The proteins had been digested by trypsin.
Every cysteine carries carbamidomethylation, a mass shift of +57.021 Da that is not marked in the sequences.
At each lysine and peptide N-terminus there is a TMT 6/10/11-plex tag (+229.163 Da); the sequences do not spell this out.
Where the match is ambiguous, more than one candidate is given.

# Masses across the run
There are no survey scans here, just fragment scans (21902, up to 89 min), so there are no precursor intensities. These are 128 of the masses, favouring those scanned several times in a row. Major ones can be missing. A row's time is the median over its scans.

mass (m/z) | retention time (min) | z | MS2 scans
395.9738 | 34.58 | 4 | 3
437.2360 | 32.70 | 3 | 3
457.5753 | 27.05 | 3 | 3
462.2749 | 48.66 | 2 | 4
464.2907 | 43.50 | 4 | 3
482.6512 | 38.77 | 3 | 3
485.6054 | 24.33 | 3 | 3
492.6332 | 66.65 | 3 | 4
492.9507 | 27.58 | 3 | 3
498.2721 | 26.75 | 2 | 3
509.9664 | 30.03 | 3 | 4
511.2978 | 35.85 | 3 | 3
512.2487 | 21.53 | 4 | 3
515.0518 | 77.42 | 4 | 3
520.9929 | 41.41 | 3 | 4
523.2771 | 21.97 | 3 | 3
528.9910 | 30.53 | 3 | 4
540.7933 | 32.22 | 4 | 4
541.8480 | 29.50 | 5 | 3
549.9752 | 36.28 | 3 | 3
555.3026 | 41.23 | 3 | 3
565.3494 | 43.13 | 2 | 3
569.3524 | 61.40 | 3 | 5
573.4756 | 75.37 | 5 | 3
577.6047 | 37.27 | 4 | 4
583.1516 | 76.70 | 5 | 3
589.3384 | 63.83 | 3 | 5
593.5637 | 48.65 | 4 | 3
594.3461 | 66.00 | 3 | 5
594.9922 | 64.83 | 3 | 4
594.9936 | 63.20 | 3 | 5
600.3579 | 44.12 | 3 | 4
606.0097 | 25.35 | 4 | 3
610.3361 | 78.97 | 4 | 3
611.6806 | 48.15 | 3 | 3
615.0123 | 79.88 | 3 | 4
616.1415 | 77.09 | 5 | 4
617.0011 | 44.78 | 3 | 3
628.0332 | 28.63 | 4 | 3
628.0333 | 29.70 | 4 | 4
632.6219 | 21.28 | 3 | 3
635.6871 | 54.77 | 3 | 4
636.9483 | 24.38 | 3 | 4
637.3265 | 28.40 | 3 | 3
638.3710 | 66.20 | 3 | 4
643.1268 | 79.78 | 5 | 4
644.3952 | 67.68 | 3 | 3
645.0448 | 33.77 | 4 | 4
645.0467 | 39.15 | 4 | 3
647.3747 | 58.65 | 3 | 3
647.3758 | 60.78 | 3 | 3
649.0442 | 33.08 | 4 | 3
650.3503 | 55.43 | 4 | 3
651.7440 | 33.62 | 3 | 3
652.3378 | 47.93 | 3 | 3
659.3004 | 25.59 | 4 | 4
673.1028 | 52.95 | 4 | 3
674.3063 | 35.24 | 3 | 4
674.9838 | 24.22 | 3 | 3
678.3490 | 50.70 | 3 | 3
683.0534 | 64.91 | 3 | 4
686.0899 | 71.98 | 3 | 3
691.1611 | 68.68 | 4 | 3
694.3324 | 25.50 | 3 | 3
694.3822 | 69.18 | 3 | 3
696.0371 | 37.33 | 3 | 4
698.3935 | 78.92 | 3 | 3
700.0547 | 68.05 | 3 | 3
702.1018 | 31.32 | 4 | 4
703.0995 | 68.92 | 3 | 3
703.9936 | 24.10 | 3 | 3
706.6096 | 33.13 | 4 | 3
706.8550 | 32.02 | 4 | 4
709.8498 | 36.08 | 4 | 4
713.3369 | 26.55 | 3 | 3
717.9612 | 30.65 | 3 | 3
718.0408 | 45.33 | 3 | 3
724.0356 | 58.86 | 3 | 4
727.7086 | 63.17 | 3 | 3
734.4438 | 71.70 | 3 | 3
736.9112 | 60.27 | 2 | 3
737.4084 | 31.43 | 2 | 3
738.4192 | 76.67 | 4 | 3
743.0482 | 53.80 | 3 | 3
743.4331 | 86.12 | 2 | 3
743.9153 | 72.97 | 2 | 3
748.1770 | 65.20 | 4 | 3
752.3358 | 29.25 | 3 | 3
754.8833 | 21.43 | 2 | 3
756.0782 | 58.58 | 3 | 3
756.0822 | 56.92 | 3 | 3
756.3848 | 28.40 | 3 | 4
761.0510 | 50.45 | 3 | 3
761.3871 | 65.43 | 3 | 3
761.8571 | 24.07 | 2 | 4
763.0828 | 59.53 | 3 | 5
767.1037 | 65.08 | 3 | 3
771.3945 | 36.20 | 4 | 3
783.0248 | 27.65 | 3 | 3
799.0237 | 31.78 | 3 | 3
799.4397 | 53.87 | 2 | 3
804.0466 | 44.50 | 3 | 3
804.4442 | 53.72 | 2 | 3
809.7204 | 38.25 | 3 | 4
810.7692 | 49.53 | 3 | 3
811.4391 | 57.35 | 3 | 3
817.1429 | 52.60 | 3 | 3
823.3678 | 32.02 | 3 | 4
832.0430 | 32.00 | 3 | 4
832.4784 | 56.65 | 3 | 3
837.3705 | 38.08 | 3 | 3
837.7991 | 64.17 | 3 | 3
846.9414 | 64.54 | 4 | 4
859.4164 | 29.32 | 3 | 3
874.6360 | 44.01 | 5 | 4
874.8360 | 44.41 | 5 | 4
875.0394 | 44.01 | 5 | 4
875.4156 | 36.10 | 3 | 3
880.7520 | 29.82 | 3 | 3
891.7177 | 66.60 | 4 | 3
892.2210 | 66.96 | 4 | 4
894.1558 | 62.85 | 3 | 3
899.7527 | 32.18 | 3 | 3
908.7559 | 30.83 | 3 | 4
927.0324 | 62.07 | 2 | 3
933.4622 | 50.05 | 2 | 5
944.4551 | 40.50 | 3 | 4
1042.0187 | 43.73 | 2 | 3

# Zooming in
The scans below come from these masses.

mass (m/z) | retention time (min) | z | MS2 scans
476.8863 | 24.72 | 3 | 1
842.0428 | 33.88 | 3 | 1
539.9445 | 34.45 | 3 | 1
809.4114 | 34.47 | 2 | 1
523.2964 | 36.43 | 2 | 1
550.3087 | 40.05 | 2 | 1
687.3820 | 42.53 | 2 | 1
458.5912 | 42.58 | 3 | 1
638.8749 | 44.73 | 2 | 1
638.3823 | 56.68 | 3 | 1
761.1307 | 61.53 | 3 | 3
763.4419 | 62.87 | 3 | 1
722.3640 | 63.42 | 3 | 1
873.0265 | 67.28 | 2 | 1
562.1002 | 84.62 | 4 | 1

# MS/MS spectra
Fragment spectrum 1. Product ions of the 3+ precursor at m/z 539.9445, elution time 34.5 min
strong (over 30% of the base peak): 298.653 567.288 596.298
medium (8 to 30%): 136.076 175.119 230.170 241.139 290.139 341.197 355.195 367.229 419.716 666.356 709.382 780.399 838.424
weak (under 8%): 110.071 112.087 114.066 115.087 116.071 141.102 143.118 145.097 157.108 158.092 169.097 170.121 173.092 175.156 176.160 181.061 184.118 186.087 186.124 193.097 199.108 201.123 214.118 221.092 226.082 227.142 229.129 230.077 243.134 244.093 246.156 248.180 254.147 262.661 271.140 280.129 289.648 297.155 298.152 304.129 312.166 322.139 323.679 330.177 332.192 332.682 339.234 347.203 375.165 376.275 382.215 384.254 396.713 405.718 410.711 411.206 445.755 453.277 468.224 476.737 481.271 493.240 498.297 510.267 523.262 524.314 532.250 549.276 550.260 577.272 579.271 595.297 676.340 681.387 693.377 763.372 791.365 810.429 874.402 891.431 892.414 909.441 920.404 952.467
Matched peaks: 110.071 imm. H | 112.087 imm. R-NH3 | 136.076 imm. Y | 145.097 int TA-CO | 157.108 y1-H2O | 158.092 y1-NH3 | 173.092 int TA | 175.119 y1 | 184.118 b1^2 | 186.124 int NV-CO | 193.097 int GY-CO | 214.118 int NV | 221.092 int GY | 226.082 int EN-H2O | 229.129 y2-NH3 | 230.077 int ND | 230.170 intact tag | 241.139 b2^2 | 243.134 int LE | 244.093 int EN | 246.156 y2 | 271.140 int NVG | 289.648 b3-H2O^2 | 290.139 b3-NH3^2 | 298.653 b3^2 | 304.129 int GYT-H2O | 322.139 int GYT | 330.177 y3-NH3 | 339.234 a1 | 347.203 y3 | 355.195 b4^2 | 367.229 b1 | 410.711 b5-H2O^2 | 411.206 b5-NH3^2 | 419.716 b5^2 | 453.277 a2 | 468.224 b6-NH3^2 | 476.737 b6^2 | 481.271 b2 | 493.240 y4-NH3 | 510.267 y4 | 549.276 y5-H2O | 550.260 y5-NH3 | 567.288 y5 | 579.271 b3-NH3 | 596.298 b3 | 666.356 y6 | 681.387 a4 | 709.382 b4 | 763.372 y7-NH3 | 780.399 y7 | 810.429 a5 | 838.424 b5 | 891.431 y8-H2O | 892.414 y8-NH3 | 909.441 y8 | 952.467 b6
Sequences that fit: {"HNDLENVGYTAR": "99%"}

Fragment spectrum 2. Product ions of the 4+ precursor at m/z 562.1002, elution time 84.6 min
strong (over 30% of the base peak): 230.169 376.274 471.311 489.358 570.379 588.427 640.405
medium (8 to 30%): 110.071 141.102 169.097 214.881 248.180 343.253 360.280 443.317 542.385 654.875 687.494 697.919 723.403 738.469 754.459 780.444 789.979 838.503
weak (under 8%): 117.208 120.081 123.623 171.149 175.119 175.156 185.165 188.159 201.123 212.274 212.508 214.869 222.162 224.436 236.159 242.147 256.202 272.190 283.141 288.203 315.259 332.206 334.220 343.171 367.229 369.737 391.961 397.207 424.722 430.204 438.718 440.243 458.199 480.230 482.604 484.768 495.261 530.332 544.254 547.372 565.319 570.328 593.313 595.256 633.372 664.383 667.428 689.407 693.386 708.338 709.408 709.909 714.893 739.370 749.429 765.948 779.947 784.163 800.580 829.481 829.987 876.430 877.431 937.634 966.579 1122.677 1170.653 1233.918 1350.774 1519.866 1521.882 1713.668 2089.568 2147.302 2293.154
Matched peaks: 110.071 imm. H | 141.102 int PA-CO | 169.097 int PA | 230.169 intact tag | 315.259 a1 | 343.171 int GER | 343.253 b1 | 376.274 y1 | 397.207 int PALD | 443.317 a2 | 458.199 int DGER | 471.311 b2 | 480.230 int GERH | 482.604 b11^3 | 489.358 y2 | 542.385 a3 | 547.372 y7^2 | 570.379 b3 | 588.427 y3 | 640.405 y9^2 | 654.875 b10^2 | 667.428 b4 | 687.494 y4 | 689.407 y10-NH3^2 | 697.919 y10^2 | 714.893 b11-NH3^2 | 723.403 b11^2 | 738.469 b5 | 754.459 y11^2 | 779.947 b12^2 | 780.444 b12^2 iso1 | 789.979 y12^2 | 800.580 y5 | 829.481 b13^2 | 829.987 y13-NH3^2 | 838.503 y13^2 | 937.634 y6 | 966.579 b7
Sequences that fit: {"LQVPALDGERHLVVIK": "99%"}

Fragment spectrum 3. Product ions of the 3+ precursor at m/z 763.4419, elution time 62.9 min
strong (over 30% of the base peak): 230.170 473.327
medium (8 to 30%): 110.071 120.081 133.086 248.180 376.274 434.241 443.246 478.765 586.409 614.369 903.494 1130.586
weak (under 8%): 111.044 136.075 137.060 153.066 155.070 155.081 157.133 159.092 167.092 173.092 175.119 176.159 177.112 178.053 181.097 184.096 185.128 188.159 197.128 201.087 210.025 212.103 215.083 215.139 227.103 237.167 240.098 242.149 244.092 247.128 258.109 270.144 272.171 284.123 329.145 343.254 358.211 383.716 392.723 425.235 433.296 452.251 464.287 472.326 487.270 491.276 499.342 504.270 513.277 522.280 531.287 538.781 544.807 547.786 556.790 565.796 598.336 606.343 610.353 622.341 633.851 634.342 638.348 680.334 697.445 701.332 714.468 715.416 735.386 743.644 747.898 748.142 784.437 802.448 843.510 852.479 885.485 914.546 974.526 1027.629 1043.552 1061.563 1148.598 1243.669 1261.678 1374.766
Matched peaks: 155.081 int TA-H2O | 157.133 int LA-CO | 173.092 int TA | 185.128 int LA | 201.087 int AE | 230.170 intact tag | 237.167 y2^2 | 240.098 int EQ-H2O | 242.149 int QL | 258.109 int EQ | 329.145 int AEQ | 343.254 b1 | 376.274 y1 | 473.327 y2 | 499.342 b3 | 586.409 y3 | 614.369 b4 | 697.445 y4-NH3 | 714.468 y4 | 715.416 b5 | 784.437 b6-H2O | 802.448 b6 | 843.510 y5 | 885.485 b7-H2O | 903.494 b7 | 914.546 y6 | 974.526 b8 | 1027.629 y7 | 1043.552 b9-H2O | 1061.563 b9 | 1130.586 b10-H2O | 1148.598 b10 | 1243.669 b11-H2O | 1261.678 b11 | 1374.766 b12
Sequences that fit: {"LGVDTSTASSLLAEQLPK": "99%"}

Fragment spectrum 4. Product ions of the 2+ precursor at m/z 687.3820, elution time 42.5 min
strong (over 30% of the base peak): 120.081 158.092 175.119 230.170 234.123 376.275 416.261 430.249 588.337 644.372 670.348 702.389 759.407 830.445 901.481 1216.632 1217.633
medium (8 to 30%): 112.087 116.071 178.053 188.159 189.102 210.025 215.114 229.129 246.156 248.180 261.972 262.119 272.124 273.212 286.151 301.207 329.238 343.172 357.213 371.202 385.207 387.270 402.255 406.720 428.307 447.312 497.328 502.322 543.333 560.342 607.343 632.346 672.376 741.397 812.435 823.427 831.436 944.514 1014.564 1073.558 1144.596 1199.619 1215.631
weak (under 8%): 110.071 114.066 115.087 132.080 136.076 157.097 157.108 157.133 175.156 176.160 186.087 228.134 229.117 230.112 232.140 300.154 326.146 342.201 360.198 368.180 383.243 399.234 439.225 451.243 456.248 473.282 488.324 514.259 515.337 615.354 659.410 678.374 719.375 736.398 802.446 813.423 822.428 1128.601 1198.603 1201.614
Matched peaks: 112.087 imm. R-NH3 | 157.108 y1-H2O | 158.092 y1-NH3 | 175.119 y1 | 229.129 y2-NH3 | 230.112 int SAA | 230.170 intact tag | 246.156 y2 | 273.212 a1 | 301.207 b1 | 343.172 y3-NH3 | 360.198 y3 | 402.255 a2 | 430.249 b2 | 473.282 y4 | 515.337 a3 | 543.333 b3 | 615.354 y6 | 672.376 b4 | 678.374 p-H2O^2 | 702.389 y7 | 741.397 b5-H2O | 759.407 b5 | 802.446 a6 | 812.435 b6-H2O | 813.423 y8-H2O | 830.445 b6 | 831.436 y8 | 901.481 b7 | 944.514 y9 | 1014.564 b8 | 1073.558 y10 | 1128.601 b9
Sequences that fit: {"AELESAALNAR": "99%"}

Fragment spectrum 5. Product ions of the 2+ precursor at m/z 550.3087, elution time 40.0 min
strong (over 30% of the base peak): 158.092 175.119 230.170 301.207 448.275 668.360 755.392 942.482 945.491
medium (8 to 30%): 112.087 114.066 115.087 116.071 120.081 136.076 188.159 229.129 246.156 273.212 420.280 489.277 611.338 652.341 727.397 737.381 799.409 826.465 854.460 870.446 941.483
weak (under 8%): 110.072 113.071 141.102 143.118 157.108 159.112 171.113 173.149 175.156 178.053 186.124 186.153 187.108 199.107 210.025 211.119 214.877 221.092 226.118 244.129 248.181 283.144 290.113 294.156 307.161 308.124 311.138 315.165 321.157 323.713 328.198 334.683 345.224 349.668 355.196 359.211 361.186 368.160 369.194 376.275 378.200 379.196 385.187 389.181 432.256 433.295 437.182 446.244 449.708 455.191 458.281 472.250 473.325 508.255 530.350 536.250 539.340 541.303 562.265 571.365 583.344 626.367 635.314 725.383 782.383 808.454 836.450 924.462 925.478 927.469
Matched peaks: 112.087 imm. R-NH3 | 120.081 imm. F | 136.076 imm. Y | 143.118 int VA-CO | 157.108 y1-H2O | 158.092 y1-NH3 | 159.112 int SV-CO | 171.113 int VA | 175.119 y1 | 187.108 int SV | 221.092 int YG | 226.118 int GSV-H2O | 229.129 y2-NH3 | 230.170 intact tag | 244.129 int GSV | 246.156 y2 | 273.212 a1 | 283.144 int FY-CO | 290.113 int YGS-H2O | 301.207 b1 | 308.124 int YGS | 311.138 int FY | 315.165 int GSVA | 328.198 y3-NH3 | 345.224 y3 | 368.160 int FYG | 420.280 a2 | 432.256 y4 | 448.275 b2 | 455.191 int FYGS | 472.250 y5-NH3 | 489.277 y5 | 541.303 p-H2O^2 | 583.344 a3 | 611.338 b3 | 635.314 y6-NH3 | 652.341 y6 | 668.360 b4 | 727.397 a5 | 737.381 b5-H2O | 755.392 b5 | 782.383 y7-NH3 | 799.409 y7 | 826.465 a6 | 836.450 b6-H2O | 854.460 b6
Sequences that fit: {"AFYGSVAR": "99%"}

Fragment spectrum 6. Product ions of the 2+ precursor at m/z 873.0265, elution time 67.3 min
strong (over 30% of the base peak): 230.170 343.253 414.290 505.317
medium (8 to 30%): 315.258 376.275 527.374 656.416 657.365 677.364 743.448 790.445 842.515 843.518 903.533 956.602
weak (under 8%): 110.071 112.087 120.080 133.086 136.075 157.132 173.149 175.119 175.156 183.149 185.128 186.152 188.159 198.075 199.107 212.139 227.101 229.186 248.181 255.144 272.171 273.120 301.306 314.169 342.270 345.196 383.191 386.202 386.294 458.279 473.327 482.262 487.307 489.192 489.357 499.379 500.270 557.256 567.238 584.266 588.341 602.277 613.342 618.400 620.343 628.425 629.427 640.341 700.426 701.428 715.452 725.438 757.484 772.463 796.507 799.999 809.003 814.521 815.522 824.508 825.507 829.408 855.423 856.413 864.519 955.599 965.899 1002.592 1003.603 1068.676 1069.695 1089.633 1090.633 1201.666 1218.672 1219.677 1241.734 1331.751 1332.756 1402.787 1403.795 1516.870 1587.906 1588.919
Matched peaks: 157.132 int AL-CO | 185.128 int AL | 230.170 intact tag | 314.169 int ALE | 315.258 a1 | 343.253 b1 | 386.294 a2 | 414.290 b2 | 487.307 y2-H2O | 499.379 a3 | 505.317 y2 | 527.374 b3 | 620.343 y3 | 628.425 a4 | 656.416 b4 | 677.364 y4 | 715.452 a5 | 725.438 b5-H2O | 743.448 b5 | 790.445 y5 | 814.521 a6 | 815.522 a6 iso1 | 824.508 b6-H2O | 842.515 b6 | 843.518 b6 iso1 | 903.533 y6 | 955.599 b7 | 1002.592 y7 | 1068.676 b8 | 1089.633 y8 | 1218.672 y9 | 1331.751 y10 | 1332.756 y10 iso1 | 1402.787 y11
Sequences that fit: {"IALESVLLGDKE": "99%"}

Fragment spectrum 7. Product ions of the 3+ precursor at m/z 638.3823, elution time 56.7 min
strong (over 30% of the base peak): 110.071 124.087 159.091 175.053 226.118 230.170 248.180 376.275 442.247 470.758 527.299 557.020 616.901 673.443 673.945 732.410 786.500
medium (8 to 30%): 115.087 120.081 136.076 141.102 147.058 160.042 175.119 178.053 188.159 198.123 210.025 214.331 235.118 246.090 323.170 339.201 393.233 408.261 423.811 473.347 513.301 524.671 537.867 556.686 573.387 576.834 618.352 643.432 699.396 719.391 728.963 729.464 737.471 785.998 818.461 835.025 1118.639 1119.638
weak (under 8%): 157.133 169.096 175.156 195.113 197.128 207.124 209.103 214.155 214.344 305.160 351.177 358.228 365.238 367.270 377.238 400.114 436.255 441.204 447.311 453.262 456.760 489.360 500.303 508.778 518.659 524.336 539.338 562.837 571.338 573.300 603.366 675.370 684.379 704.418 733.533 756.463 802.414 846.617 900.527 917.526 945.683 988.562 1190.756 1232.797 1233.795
Matched peaks: no assignments
Sequences that fit: no reliable match

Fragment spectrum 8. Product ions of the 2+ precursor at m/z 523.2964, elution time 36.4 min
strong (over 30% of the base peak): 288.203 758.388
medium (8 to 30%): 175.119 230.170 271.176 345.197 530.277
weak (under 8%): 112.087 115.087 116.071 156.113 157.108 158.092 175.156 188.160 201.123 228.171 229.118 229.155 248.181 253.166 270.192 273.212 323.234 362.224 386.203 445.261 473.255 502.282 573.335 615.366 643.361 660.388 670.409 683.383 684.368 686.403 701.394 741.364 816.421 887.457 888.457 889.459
Matched peaks: 112.087 imm. R-NH3 | 157.108 y1-H2O | 158.092 y1-NH3 | 175.119 y1 | 201.123 int ID-CO | 229.118 int ID | 230.170 intact tag | 270.192 y2-H2O | 271.176 y2-NH3 | 288.203 y2 | 345.197 b1 | 386.203 y3-NH3 | 445.261 a2 | 473.255 b2 | 502.282 a3 | 530.277 b3 | 573.335 y5 | 615.366 a4 | 643.361 b4 | 683.383 y6-H2O | 684.368 y6-NH3 | 701.394 y6 | 741.364 b5-NH3 | 758.388 b5
Sequences that fit: {"DQGIDLR": "99%"}

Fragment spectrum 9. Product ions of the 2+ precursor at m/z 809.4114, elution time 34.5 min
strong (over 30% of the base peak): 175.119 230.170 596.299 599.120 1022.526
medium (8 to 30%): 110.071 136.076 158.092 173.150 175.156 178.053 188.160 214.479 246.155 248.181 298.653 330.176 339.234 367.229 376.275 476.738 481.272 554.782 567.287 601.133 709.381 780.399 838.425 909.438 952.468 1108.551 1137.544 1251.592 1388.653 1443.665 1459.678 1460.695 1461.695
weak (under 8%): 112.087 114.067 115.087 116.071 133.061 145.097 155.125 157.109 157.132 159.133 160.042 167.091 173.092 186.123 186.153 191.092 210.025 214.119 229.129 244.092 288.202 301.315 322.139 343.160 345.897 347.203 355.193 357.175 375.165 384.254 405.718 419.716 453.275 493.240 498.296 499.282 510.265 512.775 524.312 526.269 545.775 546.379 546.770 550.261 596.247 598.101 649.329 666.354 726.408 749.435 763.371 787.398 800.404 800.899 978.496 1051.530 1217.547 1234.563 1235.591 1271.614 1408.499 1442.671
Same neutral mass as scan 1, at another charge and at about the same time. Recurring here: scan 1's y1, y2, y3, y4, y5, y6, y7 and y8.
Matched peaks: 110.071 imm. H | 112.087 imm. R-NH3 | 136.076 imm. Y | 145.097 int TA-CO | 157.109 y1-H2O | 158.092 y1-NH3 | 173.092 int TA | 175.119 y1 | 186.123 int NV-CO | 214.119 int NV | 229.129 y2-NH3 | 230.170 intact tag | 244.092 int EN | 246.155 y2 | 322.139 int GYT | 330.176 y3-NH3 | 339.234 a1 | 343.160 int NDL | 347.203 y3 | 357.175 int LEN | 367.229 b1 | 453.275 a2 | 476.738 b6^2 | 481.272 b2 | 493.240 y4-NH3 | 510.265 y4 | 526.269 b7^2 | 545.775 b8-H2O^2 | 550.261 y5-NH3 | 554.782 b8^2 | 567.287 y5 | 596.299 b3 | 649.329 y6-NH3 | 666.354 y6 | 709.381 b4 | 763.371 y7-NH3 | 780.399 y7 | 800.404 p-H2O^2 | 800.899 p-NH3^2 | 838.425 b5 | 909.438 y8 | 952.468 b6 | 1022.526 y9 | 1051.530 b7 | 1108.551 b8 | 1137.544 y10 | 1234.563 y11-NH3 | 1251.592 y11 | 1271.614 b9
Sequences that fit: {"HNDLENVGYTAR": "99%"}

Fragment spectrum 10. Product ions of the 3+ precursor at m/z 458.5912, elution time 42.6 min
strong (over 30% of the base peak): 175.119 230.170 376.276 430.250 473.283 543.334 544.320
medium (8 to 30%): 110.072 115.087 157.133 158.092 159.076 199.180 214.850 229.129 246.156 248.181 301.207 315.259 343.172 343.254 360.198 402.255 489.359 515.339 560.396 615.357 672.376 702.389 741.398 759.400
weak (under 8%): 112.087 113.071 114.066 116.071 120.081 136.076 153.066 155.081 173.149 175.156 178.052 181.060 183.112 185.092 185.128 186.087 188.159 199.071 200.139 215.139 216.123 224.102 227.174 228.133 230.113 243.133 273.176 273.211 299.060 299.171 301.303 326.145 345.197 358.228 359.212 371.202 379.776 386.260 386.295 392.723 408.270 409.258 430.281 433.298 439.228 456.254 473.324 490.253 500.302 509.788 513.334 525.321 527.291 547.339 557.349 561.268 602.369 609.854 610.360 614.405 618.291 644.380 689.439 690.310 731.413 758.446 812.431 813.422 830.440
Same neutral mass as scan 4, in a different charge state and at about the same time. The peaks in common include scan 4's b4, b6, y1, y2, y3, y4, y6 and y7.
Matched peaks: 112.087 imm. R-NH3 | 157.133 int AL-CO | 158.092 y1-NH3 | 159.076 int SA | 175.119 y1 | 185.128 int AL | 186.087 int NA | 200.139 int LN-CO | 215.139 int EL-CO | 228.133 int LN | 229.129 y2-NH3 | 230.113 int SAA | 230.170 intact tag | 243.133 int EL | 246.156 y2 | 273.211 a1 | 299.171 int ALN | 301.207 b1 | 343.172 y3-NH3 | 360.198 y3 | 402.255 a2 | 430.250 b2 | 456.254 y4-NH3 | 473.283 y4 | 515.339 a3 | 525.321 b3-H2O | 527.291 y5-NH3 | 543.334 b3 | 544.320 y5 | 615.357 y6 | 644.380 a4 | 672.376 b4 | 702.389 y7 | 741.398 b5-H2O | 812.431 b6-H2O | 813.422 y8-H2O | 830.440 b6
Sequences that fit: {"AELESAALNAR": "99%"}

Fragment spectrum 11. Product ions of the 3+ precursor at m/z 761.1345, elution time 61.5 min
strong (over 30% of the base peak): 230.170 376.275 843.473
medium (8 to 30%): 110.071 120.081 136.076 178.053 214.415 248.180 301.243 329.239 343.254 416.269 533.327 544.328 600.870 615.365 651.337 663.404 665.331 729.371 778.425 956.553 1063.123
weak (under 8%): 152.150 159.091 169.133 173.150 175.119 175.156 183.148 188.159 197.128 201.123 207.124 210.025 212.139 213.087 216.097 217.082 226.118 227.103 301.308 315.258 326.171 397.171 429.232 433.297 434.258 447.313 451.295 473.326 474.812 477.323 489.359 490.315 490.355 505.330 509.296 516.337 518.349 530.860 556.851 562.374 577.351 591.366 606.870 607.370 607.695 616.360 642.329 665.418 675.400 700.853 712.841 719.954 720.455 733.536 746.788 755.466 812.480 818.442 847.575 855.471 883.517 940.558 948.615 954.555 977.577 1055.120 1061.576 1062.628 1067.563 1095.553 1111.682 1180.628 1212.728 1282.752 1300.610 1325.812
Matched peaks: 136.076 imm. Y | 230.170 intact tag | 301.243 a1 | 329.239 b1 | 376.275 y1 | 416.269 b2 | 474.812 y4^2 | 516.337 a3 | 544.328 b3 | 606.870 y6^2 | 607.370 y6^2 iso1 | 615.365 b4 | 663.404 y7^2 | 719.954 y8^2 | 720.455 y8^2 iso1 | 733.536 y2 | 843.473 b6 | 847.575 y3 | 948.615 y4 | 956.553 b7 | 1111.682 y5 | 1212.728 y6 | 1325.812 y7
Sequences that fit: {"VSQALDILTYTNKK": "90%"}

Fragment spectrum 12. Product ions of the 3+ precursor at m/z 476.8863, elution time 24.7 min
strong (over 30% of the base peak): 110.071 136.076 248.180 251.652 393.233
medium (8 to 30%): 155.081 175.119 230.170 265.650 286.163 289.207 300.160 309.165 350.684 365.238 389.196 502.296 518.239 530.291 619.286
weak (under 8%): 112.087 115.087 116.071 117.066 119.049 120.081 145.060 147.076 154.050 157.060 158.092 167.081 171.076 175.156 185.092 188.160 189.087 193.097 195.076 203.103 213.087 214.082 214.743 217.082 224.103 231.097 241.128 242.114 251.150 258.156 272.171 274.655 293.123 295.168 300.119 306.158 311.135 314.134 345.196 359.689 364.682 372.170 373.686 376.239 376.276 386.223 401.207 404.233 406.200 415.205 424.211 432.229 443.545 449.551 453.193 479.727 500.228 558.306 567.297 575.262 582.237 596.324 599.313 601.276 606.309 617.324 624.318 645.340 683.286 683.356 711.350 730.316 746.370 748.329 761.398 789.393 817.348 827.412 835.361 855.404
Matched peaks: 110.071 imm. H | 112.087 imm. R-NH3 | 136.076 imm. Y | 158.092 y1-NH3 | 175.119 y1 | 230.170 intact tag | 265.650 b2^2 | 300.160 b3-H2O^2 | 306.158 y2 | 309.165 b3^2 | 364.682 b4-H2O^2 | 365.238 a1 | 373.686 b4^2 | 389.196 y3-CH4SO | 393.233 b1 | 415.205 b5-H2O^2 | 424.211 b5^2 | 453.193 y3 | 479.727 b6-H2O^2 | 502.296 a2 | 518.239 y4-CH4SO | 530.291 b2 | 582.237 y4 | 599.313 b3-H2O | 617.324 b3 | 619.286 y5-CH4SO | 683.286 y5 | 746.370 b4 | 748.329 y6-CH4SO | 835.361 y7-CH4SO
Sequences that fit: {"YHSETEM[Oxidation]MR": "90%", "YHSETEMM[Oxidation]R": "5%"}
The peaks do not settle the modification site.

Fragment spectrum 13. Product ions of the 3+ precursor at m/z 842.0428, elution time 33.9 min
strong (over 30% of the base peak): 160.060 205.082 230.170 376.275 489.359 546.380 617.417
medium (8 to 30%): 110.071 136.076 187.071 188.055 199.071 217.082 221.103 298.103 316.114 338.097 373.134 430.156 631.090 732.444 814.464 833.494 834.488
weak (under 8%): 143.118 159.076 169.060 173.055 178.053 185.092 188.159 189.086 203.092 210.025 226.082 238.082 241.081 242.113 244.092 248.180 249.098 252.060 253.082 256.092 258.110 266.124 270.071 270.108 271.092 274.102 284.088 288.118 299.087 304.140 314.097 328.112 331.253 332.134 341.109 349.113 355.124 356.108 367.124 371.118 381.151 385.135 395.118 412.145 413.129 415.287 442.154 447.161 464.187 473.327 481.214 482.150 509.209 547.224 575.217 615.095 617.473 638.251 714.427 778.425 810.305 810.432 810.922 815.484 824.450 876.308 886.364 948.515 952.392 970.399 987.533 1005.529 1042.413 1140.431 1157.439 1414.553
Matched peaks: no assignments
Sequences that fit: unidentified

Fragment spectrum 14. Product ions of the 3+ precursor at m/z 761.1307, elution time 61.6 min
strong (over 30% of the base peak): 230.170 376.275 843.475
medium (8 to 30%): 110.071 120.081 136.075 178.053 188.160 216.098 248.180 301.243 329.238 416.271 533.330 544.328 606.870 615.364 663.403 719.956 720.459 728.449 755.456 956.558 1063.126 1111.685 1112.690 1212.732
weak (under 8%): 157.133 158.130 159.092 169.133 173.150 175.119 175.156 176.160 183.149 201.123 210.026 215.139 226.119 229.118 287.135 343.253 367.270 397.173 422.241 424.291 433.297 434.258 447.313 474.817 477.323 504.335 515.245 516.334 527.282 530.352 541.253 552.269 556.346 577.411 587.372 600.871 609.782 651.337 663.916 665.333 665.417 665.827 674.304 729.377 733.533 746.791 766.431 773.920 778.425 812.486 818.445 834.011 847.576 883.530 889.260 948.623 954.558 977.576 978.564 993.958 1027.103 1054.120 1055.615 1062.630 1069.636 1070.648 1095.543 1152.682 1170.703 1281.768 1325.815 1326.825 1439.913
Same precursor as scan 11 and at about the same time. The peaks in common include scan 11's y3, y4, y4^2, y5, y6, y6^2, y7 and y8^2.
Matched peaks: 136.075 imm. Y | 201.123 int LD-CO | 215.139 int LT | 216.098 int SQ | 229.118 int LD | 230.170 intact tag | 287.135 int SQA | 301.243 a1 | 329.238 b1 | 367.270 y2^2 | 376.275 y1 | 416.271 b2 | 424.291 y3^2 | 474.817 y4^2 | 516.334 a3 | 544.328 b3 | 556.346 y5^2 | 587.372 a4 | 606.870 y6^2 | 615.364 b4 | 719.956 y8^2 | 720.459 y8^2 iso1 | 728.449 b5 | 733.533 y2 | 755.456 p-NH3^3 | 834.011 y10^2 | 843.475 b6 | 847.576 y3 | 948.623 y4 | 956.558 b7 | 1069.636 b8 | 1070.648 b8 iso1 | 1111.685 y5 | 1112.690 y5 iso1 | 1152.682 b9-H2O | 1212.732 y6 | 1325.815 y7 | 1326.825 y7 iso1
Sequences that fit: {"VSQALDILTYTNKK": "99%"}
Likely also present: FGVPMGYGGPHAAFFAAK/3 at m/z 761.74, with 434.258 b2 | 447.313 y2 | 533.330 b3 | 665.417 y4 | 812.486 y5 | 818.445 b6 | 954.558 y7 | 1095.543 b9

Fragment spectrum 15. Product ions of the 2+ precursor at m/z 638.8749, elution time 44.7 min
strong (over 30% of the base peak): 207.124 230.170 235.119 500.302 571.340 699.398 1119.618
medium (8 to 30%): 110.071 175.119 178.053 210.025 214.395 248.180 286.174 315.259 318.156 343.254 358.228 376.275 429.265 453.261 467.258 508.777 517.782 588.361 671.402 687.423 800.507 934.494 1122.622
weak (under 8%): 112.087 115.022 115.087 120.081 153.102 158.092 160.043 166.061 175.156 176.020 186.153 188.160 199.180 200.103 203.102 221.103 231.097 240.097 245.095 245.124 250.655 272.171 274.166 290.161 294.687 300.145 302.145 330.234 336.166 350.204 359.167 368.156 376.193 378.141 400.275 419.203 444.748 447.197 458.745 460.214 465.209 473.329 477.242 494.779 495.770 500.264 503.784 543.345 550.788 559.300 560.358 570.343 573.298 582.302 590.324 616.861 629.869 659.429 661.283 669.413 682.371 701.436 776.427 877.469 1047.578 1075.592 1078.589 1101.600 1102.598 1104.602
Matched peaks: 112.087 imm. R-NH3 | 158.092 y1-NH3 | 175.119 y1 | 230.170 intact tag | 245.124 y2-NH3 | 302.145 y3-NH3 | 315.259 a1 | 343.254 b1 | 359.167 y4-NH3 | 376.193 y4 | 400.275 b2 | 458.745 y10-H2O^2 | 460.214 y5-NH3 | 473.329 a3 | 477.242 y5 | 560.358 a4 | 570.343 b4-H2O | 573.298 y6-NH3 | 588.361 b4 | 590.324 y6 | 629.869 p-H2O^2 | 659.429 a5 | 669.413 b5-H2O | 687.423 b5 | 776.427 y8 | 800.507 b6 | 877.469 y9 | 934.494 y10
Sequences that fit: {"LGTSVLTGGSR": "99%"}

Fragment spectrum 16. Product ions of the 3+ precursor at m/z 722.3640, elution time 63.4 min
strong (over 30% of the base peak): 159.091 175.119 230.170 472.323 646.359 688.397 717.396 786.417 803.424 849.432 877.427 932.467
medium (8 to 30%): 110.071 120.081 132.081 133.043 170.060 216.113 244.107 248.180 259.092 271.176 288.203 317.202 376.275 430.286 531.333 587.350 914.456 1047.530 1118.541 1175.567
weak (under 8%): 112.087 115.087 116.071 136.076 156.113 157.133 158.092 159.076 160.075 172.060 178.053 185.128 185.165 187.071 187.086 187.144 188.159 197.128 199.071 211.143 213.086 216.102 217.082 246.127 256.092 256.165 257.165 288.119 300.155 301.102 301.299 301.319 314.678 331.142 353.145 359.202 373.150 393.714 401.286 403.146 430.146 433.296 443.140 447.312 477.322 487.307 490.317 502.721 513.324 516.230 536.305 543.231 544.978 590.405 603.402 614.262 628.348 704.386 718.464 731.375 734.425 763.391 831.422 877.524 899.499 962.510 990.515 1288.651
Matched peaks: 112.087 imm. R-NH3 | 133.043 imm. C(cam) | 157.133 int AL-CO | 158.092 y1-NH3 | 159.076 int DA-CO | 159.091 imm. W | 175.119 y1 | 185.128 int AL | 187.071 int DA | 199.071 int TD-H2O | 216.113 int GW-CO | 217.082 int TD | 230.170 intact tag | 244.107 int GW | 271.176 y2-NH3 | 288.119 int TDA | 288.203 y2 | 300.155 int DAL | 317.202 b1 | 331.142 int CIG | 373.150 int GWE | 401.286 y3 | 403.146 int DTDA | 430.286 b2 | 472.323 y4 | 513.324 b3-H2O | 531.333 b3 | 587.350 y5 | 628.348 b4-H2O | 646.359 b4 | 688.397 y6 | 717.396 b5 | 803.424 y7 | 849.432 a6 | 877.427 b6 | 914.456 y8-H2O | 932.467 y8 | 962.510 a7 | 990.515 b7 | 1047.530 b8 | 1118.541 y9 | 1175.567 y10 | 1288.651 y11
Sequences that fit: {"SITDACIGWEDTDALLR": "99%"}

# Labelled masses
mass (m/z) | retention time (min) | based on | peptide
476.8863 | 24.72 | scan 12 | YHSETEM[Oxidation]MR (site uncertain)
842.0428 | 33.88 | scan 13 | unlabelled
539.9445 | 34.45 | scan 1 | HNDLENVGYTAR
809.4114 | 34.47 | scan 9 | HNDLENVGYTAR
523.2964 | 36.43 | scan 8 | DQGIDLR
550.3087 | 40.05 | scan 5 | AFYGSVAR
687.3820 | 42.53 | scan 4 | AELESAALNAR
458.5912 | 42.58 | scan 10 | AELESAALNAR
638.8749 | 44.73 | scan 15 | LGTSVLTGGSR
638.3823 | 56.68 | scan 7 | unlabelled
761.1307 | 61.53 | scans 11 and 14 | VSQALDILTYTNKK
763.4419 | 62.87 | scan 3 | LGVDTSTASSLLAEQLPK
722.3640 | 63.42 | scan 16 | SITDACIGWEDTDALLR
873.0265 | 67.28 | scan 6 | IALESVLLGDKE
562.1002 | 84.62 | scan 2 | LQVPALDGERHLVVIK